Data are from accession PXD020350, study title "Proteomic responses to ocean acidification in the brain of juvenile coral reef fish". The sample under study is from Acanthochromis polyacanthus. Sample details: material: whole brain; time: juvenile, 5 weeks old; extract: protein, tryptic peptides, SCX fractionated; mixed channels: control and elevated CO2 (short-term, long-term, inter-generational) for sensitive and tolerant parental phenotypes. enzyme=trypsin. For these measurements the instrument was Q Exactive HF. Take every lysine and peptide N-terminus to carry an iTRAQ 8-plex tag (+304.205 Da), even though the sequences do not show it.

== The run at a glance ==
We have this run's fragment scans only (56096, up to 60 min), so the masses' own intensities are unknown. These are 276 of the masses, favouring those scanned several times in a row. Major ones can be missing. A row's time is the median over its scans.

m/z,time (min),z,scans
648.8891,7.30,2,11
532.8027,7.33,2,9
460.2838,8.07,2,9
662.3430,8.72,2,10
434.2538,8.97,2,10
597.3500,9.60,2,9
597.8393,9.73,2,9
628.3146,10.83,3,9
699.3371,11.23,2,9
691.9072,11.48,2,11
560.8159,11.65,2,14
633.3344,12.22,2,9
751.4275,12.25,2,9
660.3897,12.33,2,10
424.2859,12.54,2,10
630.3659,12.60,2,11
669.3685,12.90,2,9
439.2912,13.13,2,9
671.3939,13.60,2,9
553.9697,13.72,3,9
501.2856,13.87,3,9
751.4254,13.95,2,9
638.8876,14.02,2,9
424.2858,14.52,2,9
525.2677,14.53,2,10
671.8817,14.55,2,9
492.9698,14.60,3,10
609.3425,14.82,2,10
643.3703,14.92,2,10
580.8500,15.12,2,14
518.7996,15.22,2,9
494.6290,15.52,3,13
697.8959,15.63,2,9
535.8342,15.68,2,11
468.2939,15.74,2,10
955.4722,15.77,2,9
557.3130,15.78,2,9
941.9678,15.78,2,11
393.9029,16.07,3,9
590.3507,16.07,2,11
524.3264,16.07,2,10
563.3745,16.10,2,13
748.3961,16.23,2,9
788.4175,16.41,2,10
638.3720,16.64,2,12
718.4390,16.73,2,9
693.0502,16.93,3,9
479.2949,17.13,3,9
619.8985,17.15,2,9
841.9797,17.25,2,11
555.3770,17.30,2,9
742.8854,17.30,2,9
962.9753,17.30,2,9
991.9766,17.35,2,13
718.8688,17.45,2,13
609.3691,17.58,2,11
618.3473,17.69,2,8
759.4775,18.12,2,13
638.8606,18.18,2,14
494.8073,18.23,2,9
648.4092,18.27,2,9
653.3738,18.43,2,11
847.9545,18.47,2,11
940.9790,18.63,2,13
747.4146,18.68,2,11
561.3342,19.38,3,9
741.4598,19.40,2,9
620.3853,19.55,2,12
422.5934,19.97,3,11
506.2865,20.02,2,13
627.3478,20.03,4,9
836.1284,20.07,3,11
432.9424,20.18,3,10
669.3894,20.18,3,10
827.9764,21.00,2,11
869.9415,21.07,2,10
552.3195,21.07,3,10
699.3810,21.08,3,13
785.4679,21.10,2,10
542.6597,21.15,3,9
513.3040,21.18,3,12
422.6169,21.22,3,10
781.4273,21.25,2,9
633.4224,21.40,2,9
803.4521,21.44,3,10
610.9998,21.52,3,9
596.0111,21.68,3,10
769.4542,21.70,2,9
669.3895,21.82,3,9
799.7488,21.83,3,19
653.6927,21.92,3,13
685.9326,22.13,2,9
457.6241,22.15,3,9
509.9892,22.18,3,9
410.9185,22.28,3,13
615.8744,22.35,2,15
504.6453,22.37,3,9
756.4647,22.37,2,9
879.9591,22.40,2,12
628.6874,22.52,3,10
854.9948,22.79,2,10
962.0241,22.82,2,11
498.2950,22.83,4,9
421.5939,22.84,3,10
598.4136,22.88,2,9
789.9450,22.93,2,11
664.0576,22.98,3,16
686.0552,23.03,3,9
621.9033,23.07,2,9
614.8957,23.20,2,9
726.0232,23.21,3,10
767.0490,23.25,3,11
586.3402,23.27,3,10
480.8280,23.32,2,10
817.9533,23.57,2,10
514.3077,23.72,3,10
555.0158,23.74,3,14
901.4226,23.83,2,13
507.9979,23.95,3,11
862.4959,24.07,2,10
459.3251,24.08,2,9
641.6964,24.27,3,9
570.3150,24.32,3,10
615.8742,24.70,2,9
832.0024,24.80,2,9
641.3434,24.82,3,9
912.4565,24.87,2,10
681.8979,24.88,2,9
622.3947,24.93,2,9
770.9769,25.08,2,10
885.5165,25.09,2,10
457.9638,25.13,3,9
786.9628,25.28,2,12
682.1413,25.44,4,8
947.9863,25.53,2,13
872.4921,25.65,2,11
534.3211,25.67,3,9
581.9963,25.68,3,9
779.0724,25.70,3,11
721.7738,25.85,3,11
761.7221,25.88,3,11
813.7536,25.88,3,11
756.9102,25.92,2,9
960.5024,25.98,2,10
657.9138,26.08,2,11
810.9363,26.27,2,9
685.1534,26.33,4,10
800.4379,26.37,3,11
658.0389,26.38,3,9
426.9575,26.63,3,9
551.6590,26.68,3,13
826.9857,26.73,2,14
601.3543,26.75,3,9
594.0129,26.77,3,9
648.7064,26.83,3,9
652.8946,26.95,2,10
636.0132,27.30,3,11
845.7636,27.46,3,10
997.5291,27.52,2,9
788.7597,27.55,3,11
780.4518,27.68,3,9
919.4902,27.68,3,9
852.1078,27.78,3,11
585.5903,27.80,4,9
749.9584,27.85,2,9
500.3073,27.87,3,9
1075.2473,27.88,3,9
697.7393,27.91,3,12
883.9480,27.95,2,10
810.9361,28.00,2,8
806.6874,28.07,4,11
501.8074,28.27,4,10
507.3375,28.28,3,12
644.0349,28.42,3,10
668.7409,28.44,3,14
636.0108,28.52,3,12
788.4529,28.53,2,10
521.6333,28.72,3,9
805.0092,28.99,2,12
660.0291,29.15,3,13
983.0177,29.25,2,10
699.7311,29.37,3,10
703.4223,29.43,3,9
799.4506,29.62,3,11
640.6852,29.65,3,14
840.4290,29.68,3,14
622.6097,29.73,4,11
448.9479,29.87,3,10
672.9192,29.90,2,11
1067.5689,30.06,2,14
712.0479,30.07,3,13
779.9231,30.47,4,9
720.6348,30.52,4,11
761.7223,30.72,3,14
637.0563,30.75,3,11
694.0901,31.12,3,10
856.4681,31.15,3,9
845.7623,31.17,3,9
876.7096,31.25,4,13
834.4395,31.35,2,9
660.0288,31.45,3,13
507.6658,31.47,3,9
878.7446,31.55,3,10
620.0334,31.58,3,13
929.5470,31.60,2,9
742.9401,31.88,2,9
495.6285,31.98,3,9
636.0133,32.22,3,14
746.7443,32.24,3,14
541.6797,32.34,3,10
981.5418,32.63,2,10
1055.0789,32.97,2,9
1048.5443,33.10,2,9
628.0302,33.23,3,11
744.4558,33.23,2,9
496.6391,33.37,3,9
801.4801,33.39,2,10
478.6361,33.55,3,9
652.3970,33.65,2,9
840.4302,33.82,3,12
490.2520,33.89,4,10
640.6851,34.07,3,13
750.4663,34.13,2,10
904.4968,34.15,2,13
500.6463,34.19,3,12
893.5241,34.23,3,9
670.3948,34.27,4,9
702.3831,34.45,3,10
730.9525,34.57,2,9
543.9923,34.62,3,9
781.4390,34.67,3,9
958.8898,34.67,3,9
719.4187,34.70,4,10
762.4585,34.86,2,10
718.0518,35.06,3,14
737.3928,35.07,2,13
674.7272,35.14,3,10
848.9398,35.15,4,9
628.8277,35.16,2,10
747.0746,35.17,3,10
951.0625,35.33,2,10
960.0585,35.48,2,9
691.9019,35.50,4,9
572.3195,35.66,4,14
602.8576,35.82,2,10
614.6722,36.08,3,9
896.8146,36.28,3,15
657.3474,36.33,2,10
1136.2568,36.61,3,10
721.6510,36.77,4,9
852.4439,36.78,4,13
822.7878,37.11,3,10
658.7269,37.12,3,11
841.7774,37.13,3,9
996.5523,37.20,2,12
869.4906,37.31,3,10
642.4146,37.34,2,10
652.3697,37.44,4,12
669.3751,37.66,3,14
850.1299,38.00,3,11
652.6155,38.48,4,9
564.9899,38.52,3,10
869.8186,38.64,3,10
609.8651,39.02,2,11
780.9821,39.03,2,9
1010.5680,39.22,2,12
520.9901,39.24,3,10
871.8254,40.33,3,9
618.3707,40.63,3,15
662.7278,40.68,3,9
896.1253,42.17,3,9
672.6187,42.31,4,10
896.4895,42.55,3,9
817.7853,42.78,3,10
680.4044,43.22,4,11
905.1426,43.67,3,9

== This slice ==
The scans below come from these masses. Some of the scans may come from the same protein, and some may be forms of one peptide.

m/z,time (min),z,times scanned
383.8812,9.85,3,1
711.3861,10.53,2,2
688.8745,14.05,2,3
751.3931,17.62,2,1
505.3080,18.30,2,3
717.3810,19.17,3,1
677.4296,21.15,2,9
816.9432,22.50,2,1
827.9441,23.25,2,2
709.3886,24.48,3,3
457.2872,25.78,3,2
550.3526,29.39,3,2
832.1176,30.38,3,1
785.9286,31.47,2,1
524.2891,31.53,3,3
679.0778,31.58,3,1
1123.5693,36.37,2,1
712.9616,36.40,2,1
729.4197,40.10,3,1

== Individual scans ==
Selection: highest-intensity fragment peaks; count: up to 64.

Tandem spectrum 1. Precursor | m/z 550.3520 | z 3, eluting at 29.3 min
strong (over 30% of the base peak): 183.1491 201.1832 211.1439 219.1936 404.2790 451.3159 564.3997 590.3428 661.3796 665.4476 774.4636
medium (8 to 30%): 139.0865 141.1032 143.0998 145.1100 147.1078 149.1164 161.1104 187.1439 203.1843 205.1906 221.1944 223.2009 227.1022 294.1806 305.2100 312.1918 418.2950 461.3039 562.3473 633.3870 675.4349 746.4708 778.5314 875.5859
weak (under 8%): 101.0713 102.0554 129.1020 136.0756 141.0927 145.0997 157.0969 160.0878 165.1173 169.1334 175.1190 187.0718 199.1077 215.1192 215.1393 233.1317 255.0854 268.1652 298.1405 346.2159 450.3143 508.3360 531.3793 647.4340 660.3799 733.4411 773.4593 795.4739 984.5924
Proposed peptide: VGEALPLTLK
Confidence: very strong, 99%
Ion assignments:
imm. E: 102.0554
int. LP-CO: 183.1491
int. GE: 187.0718
int. LT-CO: 187.1439
int. LP: 211.1439
int. LT: 215.1393
int. PLT-H2O: 294.1806
cleaved tag: 305.2100
int. PLT: 312.1918
b1: 404.2790
y1: 451.3159
b2: 461.3039
a3: 562.3473
y2: 564.3997
b3: 590.3428
a4: 633.3870
y3-H2O: 647.4340
b4: 661.3796
y3: 665.4476
a5: 746.4708
b5: 774.4636
y4: 778.5314
y5: 875.5859
b7: 984.5924

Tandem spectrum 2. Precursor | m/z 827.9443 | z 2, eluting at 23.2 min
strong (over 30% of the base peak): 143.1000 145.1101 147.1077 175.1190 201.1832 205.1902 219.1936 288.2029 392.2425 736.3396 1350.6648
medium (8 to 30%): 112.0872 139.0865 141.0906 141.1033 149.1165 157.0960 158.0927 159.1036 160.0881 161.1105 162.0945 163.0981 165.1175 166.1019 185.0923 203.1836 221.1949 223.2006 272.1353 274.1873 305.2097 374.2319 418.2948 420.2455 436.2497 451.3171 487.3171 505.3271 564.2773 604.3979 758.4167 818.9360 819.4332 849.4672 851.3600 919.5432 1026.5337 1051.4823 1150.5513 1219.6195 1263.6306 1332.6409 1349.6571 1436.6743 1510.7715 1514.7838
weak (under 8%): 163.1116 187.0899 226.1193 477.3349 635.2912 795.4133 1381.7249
Proposed peptide: SIVSLDTSQMNR
Confidence: strong, 90%
Ion assignments:
imm. R-NH3: 112.0872
y1-NH3: 158.0927
y1: 175.1190
y2-NH3: 272.1353
cleaved tag: 305.2097
b1: 392.2425
a2: 477.3349
b2-H2O: 487.3171
b2: 505.3271
b3: 604.3979
y5: 635.2912
y6: 736.3396
parent-H2O++: 818.9360
parent-NH3++: 819.4332
y7: 851.3600
b6: 919.5432
y9: 1051.4823
y10: 1150.5513
y11: 1263.6306

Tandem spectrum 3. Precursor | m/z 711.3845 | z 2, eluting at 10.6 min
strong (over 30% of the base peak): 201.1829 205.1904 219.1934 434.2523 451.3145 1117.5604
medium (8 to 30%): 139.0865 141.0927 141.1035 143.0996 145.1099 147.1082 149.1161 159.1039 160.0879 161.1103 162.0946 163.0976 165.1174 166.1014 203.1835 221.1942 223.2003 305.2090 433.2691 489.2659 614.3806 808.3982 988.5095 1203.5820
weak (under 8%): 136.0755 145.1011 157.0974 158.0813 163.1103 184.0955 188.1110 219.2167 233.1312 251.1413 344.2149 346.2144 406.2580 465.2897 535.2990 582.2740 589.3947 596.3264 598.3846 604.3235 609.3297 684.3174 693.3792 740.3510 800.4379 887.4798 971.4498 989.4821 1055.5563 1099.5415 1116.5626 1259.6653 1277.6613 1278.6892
Proposed peptide: ETSGEYK
Confidence: strong, 90%
Ion assignments:
imm. Y: 136.0755
cleaved tag: 305.2090
a1: 406.2580
b1: 434.2523
y1: 451.3145
b2: 535.2990
b3-H2O: 604.3235
y2: 614.3806
y4: 800.4379
b5: 808.3982
y5: 887.4798
b6: 971.4498
y6: 988.5095

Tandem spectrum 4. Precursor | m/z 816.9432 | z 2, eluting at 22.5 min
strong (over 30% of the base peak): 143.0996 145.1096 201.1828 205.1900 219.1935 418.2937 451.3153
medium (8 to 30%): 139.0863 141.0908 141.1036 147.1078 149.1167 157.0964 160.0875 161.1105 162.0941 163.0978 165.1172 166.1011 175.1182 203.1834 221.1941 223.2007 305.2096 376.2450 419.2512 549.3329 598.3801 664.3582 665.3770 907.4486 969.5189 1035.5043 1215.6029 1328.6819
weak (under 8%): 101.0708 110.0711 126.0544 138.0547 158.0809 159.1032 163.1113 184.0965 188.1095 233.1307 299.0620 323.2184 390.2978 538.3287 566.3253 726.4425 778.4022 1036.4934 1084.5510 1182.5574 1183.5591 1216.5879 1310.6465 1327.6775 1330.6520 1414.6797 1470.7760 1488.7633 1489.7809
Proposed peptide: LMDNEQFK
Confidence: very strong, 99%
Ion assignments:
imm. Q: 101.0708
cleaved tag: 305.2096
a1: 390.2978
b1: 418.2937
y1: 451.3153
b2: 549.3329
y2: 598.3801
b3: 664.3582
y3: 726.4425
b4: 778.4022
b5: 907.4486
y5: 969.5189
b6: 1035.5043
y6: 1084.5510
b7: 1182.5574
b7 13C: 1183.5591
y7: 1215.6029

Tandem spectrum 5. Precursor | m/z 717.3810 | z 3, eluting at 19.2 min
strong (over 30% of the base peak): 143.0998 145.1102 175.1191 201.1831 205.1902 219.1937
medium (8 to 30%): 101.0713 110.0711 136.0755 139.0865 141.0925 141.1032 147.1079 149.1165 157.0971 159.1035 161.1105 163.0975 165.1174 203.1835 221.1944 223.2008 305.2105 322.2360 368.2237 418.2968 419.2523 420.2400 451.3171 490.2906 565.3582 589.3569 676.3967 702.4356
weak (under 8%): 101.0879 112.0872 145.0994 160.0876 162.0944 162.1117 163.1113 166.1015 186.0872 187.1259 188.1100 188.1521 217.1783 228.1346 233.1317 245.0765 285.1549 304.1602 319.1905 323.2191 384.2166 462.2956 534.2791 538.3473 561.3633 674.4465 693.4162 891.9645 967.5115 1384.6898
Proposed peptide: NAVIM(ox)ATDEYKDR
Confidence: strong, 90%
Ion assignments:
imm. R-NH3: 112.0872
imm. Y: 136.0755
y1: 175.1191
cleaved tag: 305.2105
b1: 419.2523
a2: 462.2956
b2: 490.2906
a3: 561.3633
b3: 589.3569
a4: 674.4465
b4: 702.4356
y9-CH4SO: 1384.6898

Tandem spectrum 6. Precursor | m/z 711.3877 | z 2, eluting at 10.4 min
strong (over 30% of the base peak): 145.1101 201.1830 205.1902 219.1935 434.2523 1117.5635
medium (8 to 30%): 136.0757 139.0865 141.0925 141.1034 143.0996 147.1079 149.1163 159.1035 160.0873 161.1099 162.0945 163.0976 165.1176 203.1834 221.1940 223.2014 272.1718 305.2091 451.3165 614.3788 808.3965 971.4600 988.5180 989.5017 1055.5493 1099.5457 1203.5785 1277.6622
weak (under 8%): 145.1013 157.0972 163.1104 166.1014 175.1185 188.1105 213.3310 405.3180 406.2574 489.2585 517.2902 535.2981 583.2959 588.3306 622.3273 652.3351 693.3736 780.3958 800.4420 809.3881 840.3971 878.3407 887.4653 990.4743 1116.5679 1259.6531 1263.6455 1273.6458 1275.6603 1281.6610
Same precursor as scan 3 and at about the same time. Recurring here: that scan's b2, b5, b6, y1, y2, y4, y5 and y6.
Proposed peptide: ETSGEYK
Confidence: very strong, 99%
Ion assignments:
imm. Y: 136.0757
cleaved tag: 305.2091
a1: 406.2574
b1: 434.2523
y1: 451.3165
b2-H2O: 517.2902
b2: 535.2981
y2: 614.3788
b3: 622.3273
a5: 780.3958
y4: 800.4420
b5: 808.3965
y5: 887.4653
b6: 971.4600
y6: 988.5180

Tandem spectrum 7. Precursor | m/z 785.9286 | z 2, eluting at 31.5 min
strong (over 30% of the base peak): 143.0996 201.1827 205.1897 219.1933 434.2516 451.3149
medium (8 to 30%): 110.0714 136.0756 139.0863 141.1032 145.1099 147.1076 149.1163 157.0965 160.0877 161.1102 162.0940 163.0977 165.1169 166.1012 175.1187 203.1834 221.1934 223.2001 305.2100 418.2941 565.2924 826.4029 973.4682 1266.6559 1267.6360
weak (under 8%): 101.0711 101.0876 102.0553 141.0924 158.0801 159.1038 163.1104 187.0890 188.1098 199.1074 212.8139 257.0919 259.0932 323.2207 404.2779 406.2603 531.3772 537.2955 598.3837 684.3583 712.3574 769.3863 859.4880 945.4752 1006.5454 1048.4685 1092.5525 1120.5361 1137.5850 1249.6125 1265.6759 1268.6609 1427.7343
Proposed peptide: EMFGGFFK
Confidence: very strong, 99%
Ion assignments:
imm. E: 102.0553
cleaved tag: 305.2100
a1: 406.2603
b1: 434.2516
y1: 451.3149
a2: 537.2955
b2: 565.2924
y2: 598.3837
a3: 684.3583
b3: 712.3574
b4: 769.3863
b5: 826.4029
y5: 859.4880
a6: 945.4752
b6: 973.4682
y6: 1006.5454
b7: 1120.5361
y7: 1137.5850

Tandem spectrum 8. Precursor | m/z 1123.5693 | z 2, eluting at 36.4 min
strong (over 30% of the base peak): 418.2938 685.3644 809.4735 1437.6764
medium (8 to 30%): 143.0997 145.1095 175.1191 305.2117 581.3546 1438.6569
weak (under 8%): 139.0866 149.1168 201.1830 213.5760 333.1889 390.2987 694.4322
Proposed peptide: IYIDPFTYEDPNEAVR
Confidence: strong, 90%
Ion assignments:
y1: 175.1191
cleaved tag: 305.2117
a1: 390.2987
b1: 418.2938
b2: 581.3546
y6: 685.3644
b3: 694.4322
b4: 809.4735
y12: 1437.6764

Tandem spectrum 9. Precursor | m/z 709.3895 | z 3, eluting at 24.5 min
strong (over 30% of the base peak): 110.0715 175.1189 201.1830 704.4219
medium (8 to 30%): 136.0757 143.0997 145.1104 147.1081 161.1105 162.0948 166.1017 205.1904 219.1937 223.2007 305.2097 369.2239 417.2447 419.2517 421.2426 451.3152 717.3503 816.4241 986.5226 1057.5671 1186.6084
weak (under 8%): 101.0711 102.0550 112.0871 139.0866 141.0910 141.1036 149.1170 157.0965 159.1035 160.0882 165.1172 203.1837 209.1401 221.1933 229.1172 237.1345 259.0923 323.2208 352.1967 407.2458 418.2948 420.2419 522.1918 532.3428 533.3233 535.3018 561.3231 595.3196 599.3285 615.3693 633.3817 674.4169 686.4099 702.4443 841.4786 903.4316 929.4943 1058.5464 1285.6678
Proposed peptide: NLTAHVEAGIVGQDLER
Confidence: very strong, 99%
Ion assignments:
imm. Q: 101.0711
imm. E: 102.0550
imm. H: 110.0715
imm. R-NH3: 112.0871
int. VG: 157.0965
y1: 175.1189
int. HV-CO: 209.1401
int. VE: 229.1172
int. HV: 237.1345
cleaved tag: 305.2097
y3: 417.2447
b1: 419.2517
b5++: 421.2426
b2: 532.3428
b7++: 535.3018
b9++: 599.3285
b3-H2O: 615.3693
b3: 633.3817
b4-H2O: 686.4099
b4: 704.4219
y6: 717.3503
y7: 816.4241
b5: 841.4786
y8: 929.4943
y9: 986.5226
y10: 1057.5671
y11: 1186.6084
y12: 1285.6678

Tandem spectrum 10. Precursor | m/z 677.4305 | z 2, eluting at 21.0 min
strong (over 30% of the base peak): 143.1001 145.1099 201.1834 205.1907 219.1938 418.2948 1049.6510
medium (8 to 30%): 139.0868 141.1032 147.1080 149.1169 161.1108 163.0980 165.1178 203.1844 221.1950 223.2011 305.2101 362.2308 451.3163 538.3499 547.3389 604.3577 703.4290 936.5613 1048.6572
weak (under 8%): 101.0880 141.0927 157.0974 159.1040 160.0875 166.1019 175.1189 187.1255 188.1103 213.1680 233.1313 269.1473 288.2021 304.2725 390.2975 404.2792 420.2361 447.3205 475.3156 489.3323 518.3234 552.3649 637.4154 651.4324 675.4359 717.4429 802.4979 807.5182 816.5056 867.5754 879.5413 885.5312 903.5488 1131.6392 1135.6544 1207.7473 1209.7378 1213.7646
Proposed peptide: LEGVVTK
Confidence: very strong, 98%
Ion assignments:
cleaved tag: 305.2101
a1: 390.2975
b1: 418.2948
y1: 451.3163
b2: 547.3389
y2: 552.3649
b3: 604.3577
y3: 651.4324
a4: 675.4359
b4: 703.4290
b5: 802.4979
y5: 807.5182
b6-H2O: 885.5312
b6: 903.5488
y6: 936.5613

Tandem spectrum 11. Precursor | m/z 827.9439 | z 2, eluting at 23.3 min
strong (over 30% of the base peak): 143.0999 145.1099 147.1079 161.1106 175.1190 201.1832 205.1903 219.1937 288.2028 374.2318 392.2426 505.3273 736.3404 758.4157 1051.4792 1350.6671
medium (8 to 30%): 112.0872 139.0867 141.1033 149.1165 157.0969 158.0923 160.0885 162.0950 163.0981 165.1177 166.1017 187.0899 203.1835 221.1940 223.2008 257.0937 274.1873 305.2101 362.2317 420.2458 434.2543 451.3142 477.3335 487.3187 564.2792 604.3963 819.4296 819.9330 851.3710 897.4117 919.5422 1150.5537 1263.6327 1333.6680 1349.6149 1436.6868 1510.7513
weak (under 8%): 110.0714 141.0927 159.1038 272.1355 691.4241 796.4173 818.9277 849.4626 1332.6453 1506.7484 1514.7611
The same precursor as scan 2 and at about the same time. Recurring here: that scan's b3, b6, y1, y6, y7, y9, y10 and y11.
Proposed peptide: SIVSLDTSQMNR
Confidence: very strong, 99%
Ion assignments:
imm. R-NH3: 112.0872
y1-NH3: 158.0923
y1: 175.1190
y2-NH3: 272.1355
cleaved tag: 305.2101
b1: 392.2426
a2: 477.3335
b2-H2O: 487.3187
b2: 505.3273
b3: 604.3963
b4: 691.4241
y6: 736.3404
parent-H2O++: 818.9277
parent-NH3++: 819.4296
parent-NH3++ 13C: 819.9330
y7: 851.3710
b6: 919.5422
y9: 1051.4792
y10: 1150.5537
y11: 1263.6327

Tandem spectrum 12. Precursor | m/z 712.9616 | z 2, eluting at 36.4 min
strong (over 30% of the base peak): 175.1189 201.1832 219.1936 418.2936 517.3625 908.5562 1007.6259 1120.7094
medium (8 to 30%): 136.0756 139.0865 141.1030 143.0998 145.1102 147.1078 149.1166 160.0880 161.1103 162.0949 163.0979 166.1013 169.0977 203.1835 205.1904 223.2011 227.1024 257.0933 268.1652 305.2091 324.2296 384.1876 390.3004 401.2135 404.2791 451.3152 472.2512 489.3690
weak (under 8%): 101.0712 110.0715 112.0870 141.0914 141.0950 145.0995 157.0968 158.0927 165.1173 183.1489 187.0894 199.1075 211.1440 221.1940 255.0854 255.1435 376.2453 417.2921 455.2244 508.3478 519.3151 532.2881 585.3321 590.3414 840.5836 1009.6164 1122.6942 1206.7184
Proposed peptide: LVPLLLAPER
Confidence: very strong, 99%
Ion assignments:
imm. R-NH3: 112.0870
y1-NH3: 158.0927
y1: 175.1189
int. PLL: 324.2296
y3-NH3: 384.1876
a1: 390.3004
y3: 401.2135
b1: 418.2936
y4-NH3: 455.2244
y4: 472.2512
a2: 489.3690
int. PLLLA: 508.3478
b2: 517.3625
y5: 585.3321
b5: 840.5836
y8: 908.5562
y9: 1007.6259

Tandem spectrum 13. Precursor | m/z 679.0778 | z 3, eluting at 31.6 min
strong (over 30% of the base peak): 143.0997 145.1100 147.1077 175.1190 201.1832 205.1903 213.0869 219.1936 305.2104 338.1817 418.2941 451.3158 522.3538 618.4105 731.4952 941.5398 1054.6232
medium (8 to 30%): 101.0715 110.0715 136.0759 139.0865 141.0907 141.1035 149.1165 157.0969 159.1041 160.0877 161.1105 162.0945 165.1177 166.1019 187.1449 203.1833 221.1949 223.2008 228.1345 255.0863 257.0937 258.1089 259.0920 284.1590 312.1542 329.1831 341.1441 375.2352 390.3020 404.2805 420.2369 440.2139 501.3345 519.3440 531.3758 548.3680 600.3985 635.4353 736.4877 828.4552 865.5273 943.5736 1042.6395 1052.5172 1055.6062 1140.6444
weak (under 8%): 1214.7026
Proposed peptide: ITVIPDVQETIAK
Confidence: very strong, 99%
Ion assignments:
imm. Q: 101.0715
cleaved tag: 305.2104
int. PDV: 312.1542
a1: 390.3020
b1: 418.2941
int. PDVQ: 440.2139
y1: 451.3158
b2-H2O: 501.3345
b2: 519.3440
y2: 522.3538
b3-H2O: 600.3985
b3: 618.4105
y3: 635.4353
b4: 731.4952
y4: 736.4877
y5: 865.5273
b6: 943.5736
b7: 1042.6395

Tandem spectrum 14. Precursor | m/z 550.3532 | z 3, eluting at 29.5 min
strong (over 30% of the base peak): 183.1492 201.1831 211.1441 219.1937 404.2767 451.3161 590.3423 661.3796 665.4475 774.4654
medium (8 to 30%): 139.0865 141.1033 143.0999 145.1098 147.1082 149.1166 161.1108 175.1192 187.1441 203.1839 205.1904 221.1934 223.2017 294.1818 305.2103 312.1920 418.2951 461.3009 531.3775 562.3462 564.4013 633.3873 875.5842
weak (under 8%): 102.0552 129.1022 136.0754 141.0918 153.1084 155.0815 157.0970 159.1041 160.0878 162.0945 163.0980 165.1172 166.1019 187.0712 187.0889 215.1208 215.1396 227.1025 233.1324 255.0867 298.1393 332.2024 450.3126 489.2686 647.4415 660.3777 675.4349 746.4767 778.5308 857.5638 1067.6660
The same precursor as scan 1 and at about the same time. Recurring here: that scan's b3, b4, b5, y1, y2, y3, y4 and y5.
Proposed peptide: VGEALPLTLK
Confidence: very strong, 99%
Ion assignments:
imm. E: 102.0552
int. PLT-H2O: 294.1818
cleaved tag: 305.2103
int. PLT: 312.1920
b1: 404.2767
y1: 451.3161
b2: 461.3009
a3: 562.3462
y2: 564.4013
b3: 590.3423
a4: 633.3873
y3-H2O: 647.4415
b4: 661.3796
y3: 665.4475
b5: 774.4654
y4: 778.5308
y5: 875.5842

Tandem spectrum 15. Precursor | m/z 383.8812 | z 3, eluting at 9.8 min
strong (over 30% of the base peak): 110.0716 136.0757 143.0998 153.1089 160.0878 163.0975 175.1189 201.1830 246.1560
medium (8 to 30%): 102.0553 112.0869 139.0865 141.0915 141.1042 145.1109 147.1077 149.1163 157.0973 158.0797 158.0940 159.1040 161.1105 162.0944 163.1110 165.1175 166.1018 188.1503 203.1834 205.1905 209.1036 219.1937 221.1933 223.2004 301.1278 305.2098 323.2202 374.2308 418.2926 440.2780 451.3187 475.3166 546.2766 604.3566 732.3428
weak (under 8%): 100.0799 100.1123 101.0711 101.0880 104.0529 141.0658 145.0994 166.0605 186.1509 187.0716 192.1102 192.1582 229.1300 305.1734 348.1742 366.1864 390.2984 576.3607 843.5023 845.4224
Proposed peptide: LGEYHAR
Confidence: very strong, 99%
Ion assignments:
imm. E: 102.0553
imm. H: 110.0716
imm. R-NH3: 112.0869
imm. Y: 136.0757
y1-NH3: 158.0940
y1: 175.1189
y3++: 192.1102
y2-NH3: 229.1300
y2: 246.1560
cleaved tag: 305.2098
y3-NH3: 366.1864
a1: 390.2984
b1: 418.2926
b2: 475.3166
y4: 546.2766
a3: 576.3607
b3: 604.3566
y6: 732.3428

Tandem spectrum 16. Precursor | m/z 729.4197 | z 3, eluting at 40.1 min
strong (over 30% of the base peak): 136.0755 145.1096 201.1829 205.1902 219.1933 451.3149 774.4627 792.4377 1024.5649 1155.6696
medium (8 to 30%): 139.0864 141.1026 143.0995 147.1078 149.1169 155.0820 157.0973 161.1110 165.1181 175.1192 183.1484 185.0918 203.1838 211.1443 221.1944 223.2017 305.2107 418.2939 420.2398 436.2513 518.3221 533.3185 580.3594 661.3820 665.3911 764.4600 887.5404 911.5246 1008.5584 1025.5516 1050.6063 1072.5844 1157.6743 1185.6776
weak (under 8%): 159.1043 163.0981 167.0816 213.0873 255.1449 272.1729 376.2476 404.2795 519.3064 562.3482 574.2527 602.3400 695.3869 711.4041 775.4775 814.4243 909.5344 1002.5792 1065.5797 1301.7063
Proposed peptide: NVFVFPGIPSLMEK
Confidence: strong, 90%
Ion assignments:
cleaved tag: 305.2107
y1: 451.3149
b2: 518.3221
y2-H2O: 562.3482
y2: 580.3594
b3: 665.3911
y3: 711.4041
b4: 764.4600
b5: 911.5246
y6: 1008.5584

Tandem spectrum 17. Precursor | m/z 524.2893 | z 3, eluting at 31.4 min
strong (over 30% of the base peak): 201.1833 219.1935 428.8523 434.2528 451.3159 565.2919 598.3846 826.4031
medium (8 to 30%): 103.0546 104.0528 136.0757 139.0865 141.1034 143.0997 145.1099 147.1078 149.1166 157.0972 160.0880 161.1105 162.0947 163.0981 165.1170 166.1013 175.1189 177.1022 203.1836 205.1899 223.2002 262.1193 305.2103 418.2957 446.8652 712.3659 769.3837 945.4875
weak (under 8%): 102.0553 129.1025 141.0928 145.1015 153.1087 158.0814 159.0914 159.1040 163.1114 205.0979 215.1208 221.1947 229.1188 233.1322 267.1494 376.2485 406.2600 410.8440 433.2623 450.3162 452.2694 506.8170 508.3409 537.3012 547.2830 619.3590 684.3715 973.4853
Same neutral mass as scan 7, in a different charge state and at about the same time. The peaks in common include scan 7's b1, b2, b3, b4, b5, y1 and y2.
Proposed peptide: EMFGGFFK
Confidence: very strong, 99%
Ion assignments:
imm. E: 102.0553
imm. M: 104.0528
int. FGG: 262.1193
cleaved tag: 305.2103
a1: 406.2600
b1: 434.2528
y1: 451.3159
a2: 537.3012
b2-H2O: 547.2830
b2: 565.2919
y2: 598.3846
a3: 684.3715
b3: 712.3659
b4: 769.3837
b5: 826.4031

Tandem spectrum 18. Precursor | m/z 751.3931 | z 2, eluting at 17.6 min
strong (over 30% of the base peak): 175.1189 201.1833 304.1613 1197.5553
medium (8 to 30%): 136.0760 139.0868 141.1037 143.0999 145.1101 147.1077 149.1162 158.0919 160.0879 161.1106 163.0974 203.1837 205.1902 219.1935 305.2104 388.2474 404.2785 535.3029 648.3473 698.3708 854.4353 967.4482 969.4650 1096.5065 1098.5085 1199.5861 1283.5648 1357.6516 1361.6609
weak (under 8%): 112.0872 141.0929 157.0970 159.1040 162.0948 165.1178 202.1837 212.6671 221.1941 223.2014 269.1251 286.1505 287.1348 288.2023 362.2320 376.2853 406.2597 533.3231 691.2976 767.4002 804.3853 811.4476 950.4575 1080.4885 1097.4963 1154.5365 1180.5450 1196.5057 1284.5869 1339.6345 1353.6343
Proposed peptide: VEDSNTYTIR
Confidence: very strong, 99%
Ion assignments:
imm. R-NH3: 112.0872
imm. Y: 136.0760
y1-NH3: 158.0919
y1: 175.1189
y2: 288.2023
cleaved tag: 305.2104
a1: 376.2853
b1: 404.2785
b2: 533.3231
b3: 648.3473
y6: 767.4002
y7: 854.4353
b6: 950.4575
y8: 969.4650
y9-H2O: 1080.4885
b7-NH3: 1096.5065
y9: 1098.5085
b8-NH3: 1197.5553
Probable co-eluting peptide: TEYLSNADER (2+, m/z 751.37): y2 304.1613, b2 535.3029, y6 691.2976, y7 804.3853, b4 811.4476, y8 967.4482

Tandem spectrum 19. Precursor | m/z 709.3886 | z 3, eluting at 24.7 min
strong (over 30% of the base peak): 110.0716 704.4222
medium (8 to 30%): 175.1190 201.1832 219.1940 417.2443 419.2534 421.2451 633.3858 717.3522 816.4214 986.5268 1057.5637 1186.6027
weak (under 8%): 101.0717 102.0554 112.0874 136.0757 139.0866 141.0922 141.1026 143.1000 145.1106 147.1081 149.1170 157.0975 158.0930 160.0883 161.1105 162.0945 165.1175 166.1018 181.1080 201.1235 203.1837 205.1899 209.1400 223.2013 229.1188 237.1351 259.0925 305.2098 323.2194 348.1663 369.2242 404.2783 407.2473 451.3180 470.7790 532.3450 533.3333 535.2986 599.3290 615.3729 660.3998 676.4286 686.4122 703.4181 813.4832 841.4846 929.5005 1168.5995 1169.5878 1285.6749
The same precursor as scan 9 and at about the same time. The peaks in common include that scan's y3, y6, y7, y8, y9, y10, y11 and y12.
Proposed peptide: NLTAHVEAGIVGQDLER
Confidence: very strong, 99%
Ion assignments:
imm. Q: 101.0717
imm. E: 102.0554
imm. H: 110.0716
imm. R-NH3: 112.0874
int. VG: 157.0975
y1-NH3: 158.0930
y1: 175.1190
int. VE-CO: 201.1235
int. HV-CO: 209.1400
int. VE: 229.1188
int. HV: 237.1351
cleaved tag: 305.2098
y3: 417.2443
b1: 419.2534
b5++: 421.2451
b6++: 470.7790
b2: 532.3450
b7++: 535.2986
b9++: 599.3290
b3-H2O: 615.3729
b3: 633.3858
a4: 676.4286
b4-H2O: 686.4122
b4: 704.4222
y6: 717.3522
a5: 813.4832
y7: 816.4214
b5: 841.4846
y8: 929.5005
y9: 986.5268
y10: 1057.5637
y11-H2O: 1168.5995
y11-NH3: 1169.5878
y11: 1186.6027
y12: 1285.6749

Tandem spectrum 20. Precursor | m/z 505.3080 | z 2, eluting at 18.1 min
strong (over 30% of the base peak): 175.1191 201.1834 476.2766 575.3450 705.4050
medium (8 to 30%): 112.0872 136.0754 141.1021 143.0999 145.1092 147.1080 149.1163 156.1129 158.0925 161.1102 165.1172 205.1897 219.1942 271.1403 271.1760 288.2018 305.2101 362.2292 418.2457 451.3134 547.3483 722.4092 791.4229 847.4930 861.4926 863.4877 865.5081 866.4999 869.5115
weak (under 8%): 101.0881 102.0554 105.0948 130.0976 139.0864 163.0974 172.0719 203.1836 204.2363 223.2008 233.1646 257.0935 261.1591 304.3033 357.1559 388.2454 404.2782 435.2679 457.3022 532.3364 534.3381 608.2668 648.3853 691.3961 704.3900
Proposed peptide: no reliable match

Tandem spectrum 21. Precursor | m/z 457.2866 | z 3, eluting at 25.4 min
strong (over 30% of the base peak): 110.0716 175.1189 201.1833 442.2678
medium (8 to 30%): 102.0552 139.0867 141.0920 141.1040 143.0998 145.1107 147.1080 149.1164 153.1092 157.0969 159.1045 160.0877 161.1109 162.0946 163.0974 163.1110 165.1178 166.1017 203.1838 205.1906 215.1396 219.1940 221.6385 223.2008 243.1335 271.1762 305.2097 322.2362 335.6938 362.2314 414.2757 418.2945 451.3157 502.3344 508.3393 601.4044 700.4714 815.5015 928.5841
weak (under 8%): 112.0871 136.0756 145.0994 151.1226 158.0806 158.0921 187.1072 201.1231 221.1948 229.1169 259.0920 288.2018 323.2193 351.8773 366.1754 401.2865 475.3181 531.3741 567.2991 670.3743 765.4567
Proposed peptide: HLDVVTLLR
Confidence: very strong, 99%
Ion assignments:
imm. H: 110.0716
imm. R-NH3: 112.0871
y1-NH3: 158.0921
y1: 175.1189
b1++: 221.6385
y2-NH3: 271.1762
y2: 288.2018
cleaved tag: 305.2097
b3++: 335.6938
y3: 401.2865
a1: 414.2757
b1: 442.2678
y4: 502.3344
y5: 601.4044
b3: 670.3743
y6: 700.4714
y7: 815.5015
y8: 928.5841

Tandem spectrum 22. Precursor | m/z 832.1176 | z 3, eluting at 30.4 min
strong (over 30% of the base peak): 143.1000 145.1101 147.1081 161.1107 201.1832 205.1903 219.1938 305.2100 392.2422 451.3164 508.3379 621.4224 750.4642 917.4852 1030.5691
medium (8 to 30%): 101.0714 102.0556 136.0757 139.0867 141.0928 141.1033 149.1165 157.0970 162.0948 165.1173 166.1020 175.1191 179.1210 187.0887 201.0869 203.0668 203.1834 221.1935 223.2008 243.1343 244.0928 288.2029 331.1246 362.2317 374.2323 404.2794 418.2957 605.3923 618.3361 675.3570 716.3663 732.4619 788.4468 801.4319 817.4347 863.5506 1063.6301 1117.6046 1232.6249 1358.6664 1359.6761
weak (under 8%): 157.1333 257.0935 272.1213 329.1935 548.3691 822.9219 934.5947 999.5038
Proposed peptide: SPEGLEISDQAEALEIGK
Confidence: very strong, 99%
Ion assignments:
imm. Q: 101.0714
imm. E: 102.0556
int. AEA: 272.1213
cleaved tag: 305.2100
int. SDQ: 331.1246
b1: 392.2422
y1: 451.3164
y2: 508.3379
b3: 618.3361
y3: 621.4224
b4: 675.3570
y4-H2O: 732.4619
y4: 750.4642
b5: 788.4468
y5: 863.5506
b6: 917.4852
y6: 934.5947
b7: 1030.5691
y7: 1063.6301
b8: 1117.6046
b9: 1232.6249

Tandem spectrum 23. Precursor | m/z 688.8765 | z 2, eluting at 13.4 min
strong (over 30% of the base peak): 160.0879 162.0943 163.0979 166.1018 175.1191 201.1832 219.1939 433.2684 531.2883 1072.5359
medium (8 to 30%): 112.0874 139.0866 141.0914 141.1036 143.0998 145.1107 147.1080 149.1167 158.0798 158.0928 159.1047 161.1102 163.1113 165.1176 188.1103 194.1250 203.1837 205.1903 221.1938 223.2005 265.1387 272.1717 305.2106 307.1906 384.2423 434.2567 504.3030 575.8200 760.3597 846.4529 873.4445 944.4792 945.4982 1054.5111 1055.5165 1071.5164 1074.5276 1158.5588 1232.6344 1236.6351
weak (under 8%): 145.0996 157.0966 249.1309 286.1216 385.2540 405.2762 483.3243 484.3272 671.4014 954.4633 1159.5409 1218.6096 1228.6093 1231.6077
Proposed peptide: QALNDVQER
Confidence: very strong, 99%
Ion assignments:
imm. R-NH3: 112.0874
y1-NH3: 158.0928
y1: 175.1191
cleaved tag: 305.2106
a1: 405.2762
b1: 433.2684
b2: 504.3030
y4: 531.2883
y6: 760.3597
b5: 846.4529
y7: 873.4445
y8: 944.4792

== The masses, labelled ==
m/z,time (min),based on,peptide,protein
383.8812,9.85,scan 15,LGEYHAR,Glutathione S-transferase rho (A0A3Q1H9X2)
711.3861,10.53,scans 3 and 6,ETSGEYK,Activated leukocyte cell adhesion molecule b (A0A3Q1F102)
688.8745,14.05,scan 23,QALNDVQER,FAD synthase (A0A3Q1GR78)
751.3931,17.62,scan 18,VEDSNTYTIR,Activated leukocyte cell adhesion molecule b (A0A3Q1F102)
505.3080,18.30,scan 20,unassigned,-
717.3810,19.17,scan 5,NAVIM(ox)ATDEYKDR,Activated leukocyte cell adhesion molecule b (A0A3Q1F102)
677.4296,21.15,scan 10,LEGVVTK,EPHB1
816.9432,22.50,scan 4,LMDNEQFK,Alkylglycerone-phosphate synthase (A0A3Q1EEM6)
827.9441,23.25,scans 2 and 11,SIVSLDTSQMNR,Alkylglycerone-phosphate synthase (A0A3Q1EEM6)
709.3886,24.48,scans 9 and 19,NLTAHVEAGIVGQDLER,Alkylglycerone-phosphate synthase (A0A3Q1EEM6)
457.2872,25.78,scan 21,HLDVVTLLR,Voltage-dependent L-type calcium channel subunit alpha (A0A3Q1EGE7)
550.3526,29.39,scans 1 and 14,VGEALPLTLK,Activated leukocyte cell adhesion molecule b (A0A3Q1F102)
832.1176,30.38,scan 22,SPEGLEISDQAEALEIGK,Activated leukocyte cell adhesion molecule b (A0A3Q1F102)
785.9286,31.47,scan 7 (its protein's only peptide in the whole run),EMFGGFFK,Sorting nexin (A0A3Q1GV06) (rests on one peptide)
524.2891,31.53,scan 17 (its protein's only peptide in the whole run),EMFGGFFK,Sorting nexin (A0A3Q1GV06) (rests on one peptide)
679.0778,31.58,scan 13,ITVIPDVQETIAK,FAD synthase (A0A3Q1GR78)
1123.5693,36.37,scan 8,IYIDPFTYEDPNEAVR,EPHB1
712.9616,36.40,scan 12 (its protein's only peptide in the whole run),LVPLLLAPER,Atlastin GTPase 2 (A0A3Q1F9C3) (rests on one peptide)
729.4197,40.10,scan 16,NVFVFPGIPSLMEK,FAD synthase (A0A3Q1GR78)

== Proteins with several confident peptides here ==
- Scans 1, 3, 5, 6, 14, 18 and 22: 5 peptides of Activated leukocyte cell adhesion molecule b (A0A3Q1F102). These scans cover residues 77-89, 133-150, 288-297, 302-308 and 342-351 of its 572 residues.
- Scans 2, 4, 9, 11 and 19: 3 peptides of Alkylglycerone-phosphate synthase (A0A3Q1EEM6). These scans cover residues 230-241, 249-265 and 396-403 of its 634 residues.
- Scans 8 and 10: 2 peptides of receptor protein-tyrosine kinase (EPHB1, A0A3Q1FPD0). These scans cover residues 582-597 and 672-678 of its 1018 residues.
- Scans 13, 16 and 23: 3 peptides of FAD synthase (A0A3Q1GR78). These scans cover residues 57-69, 163-176 and 382-390 of its 500 residues.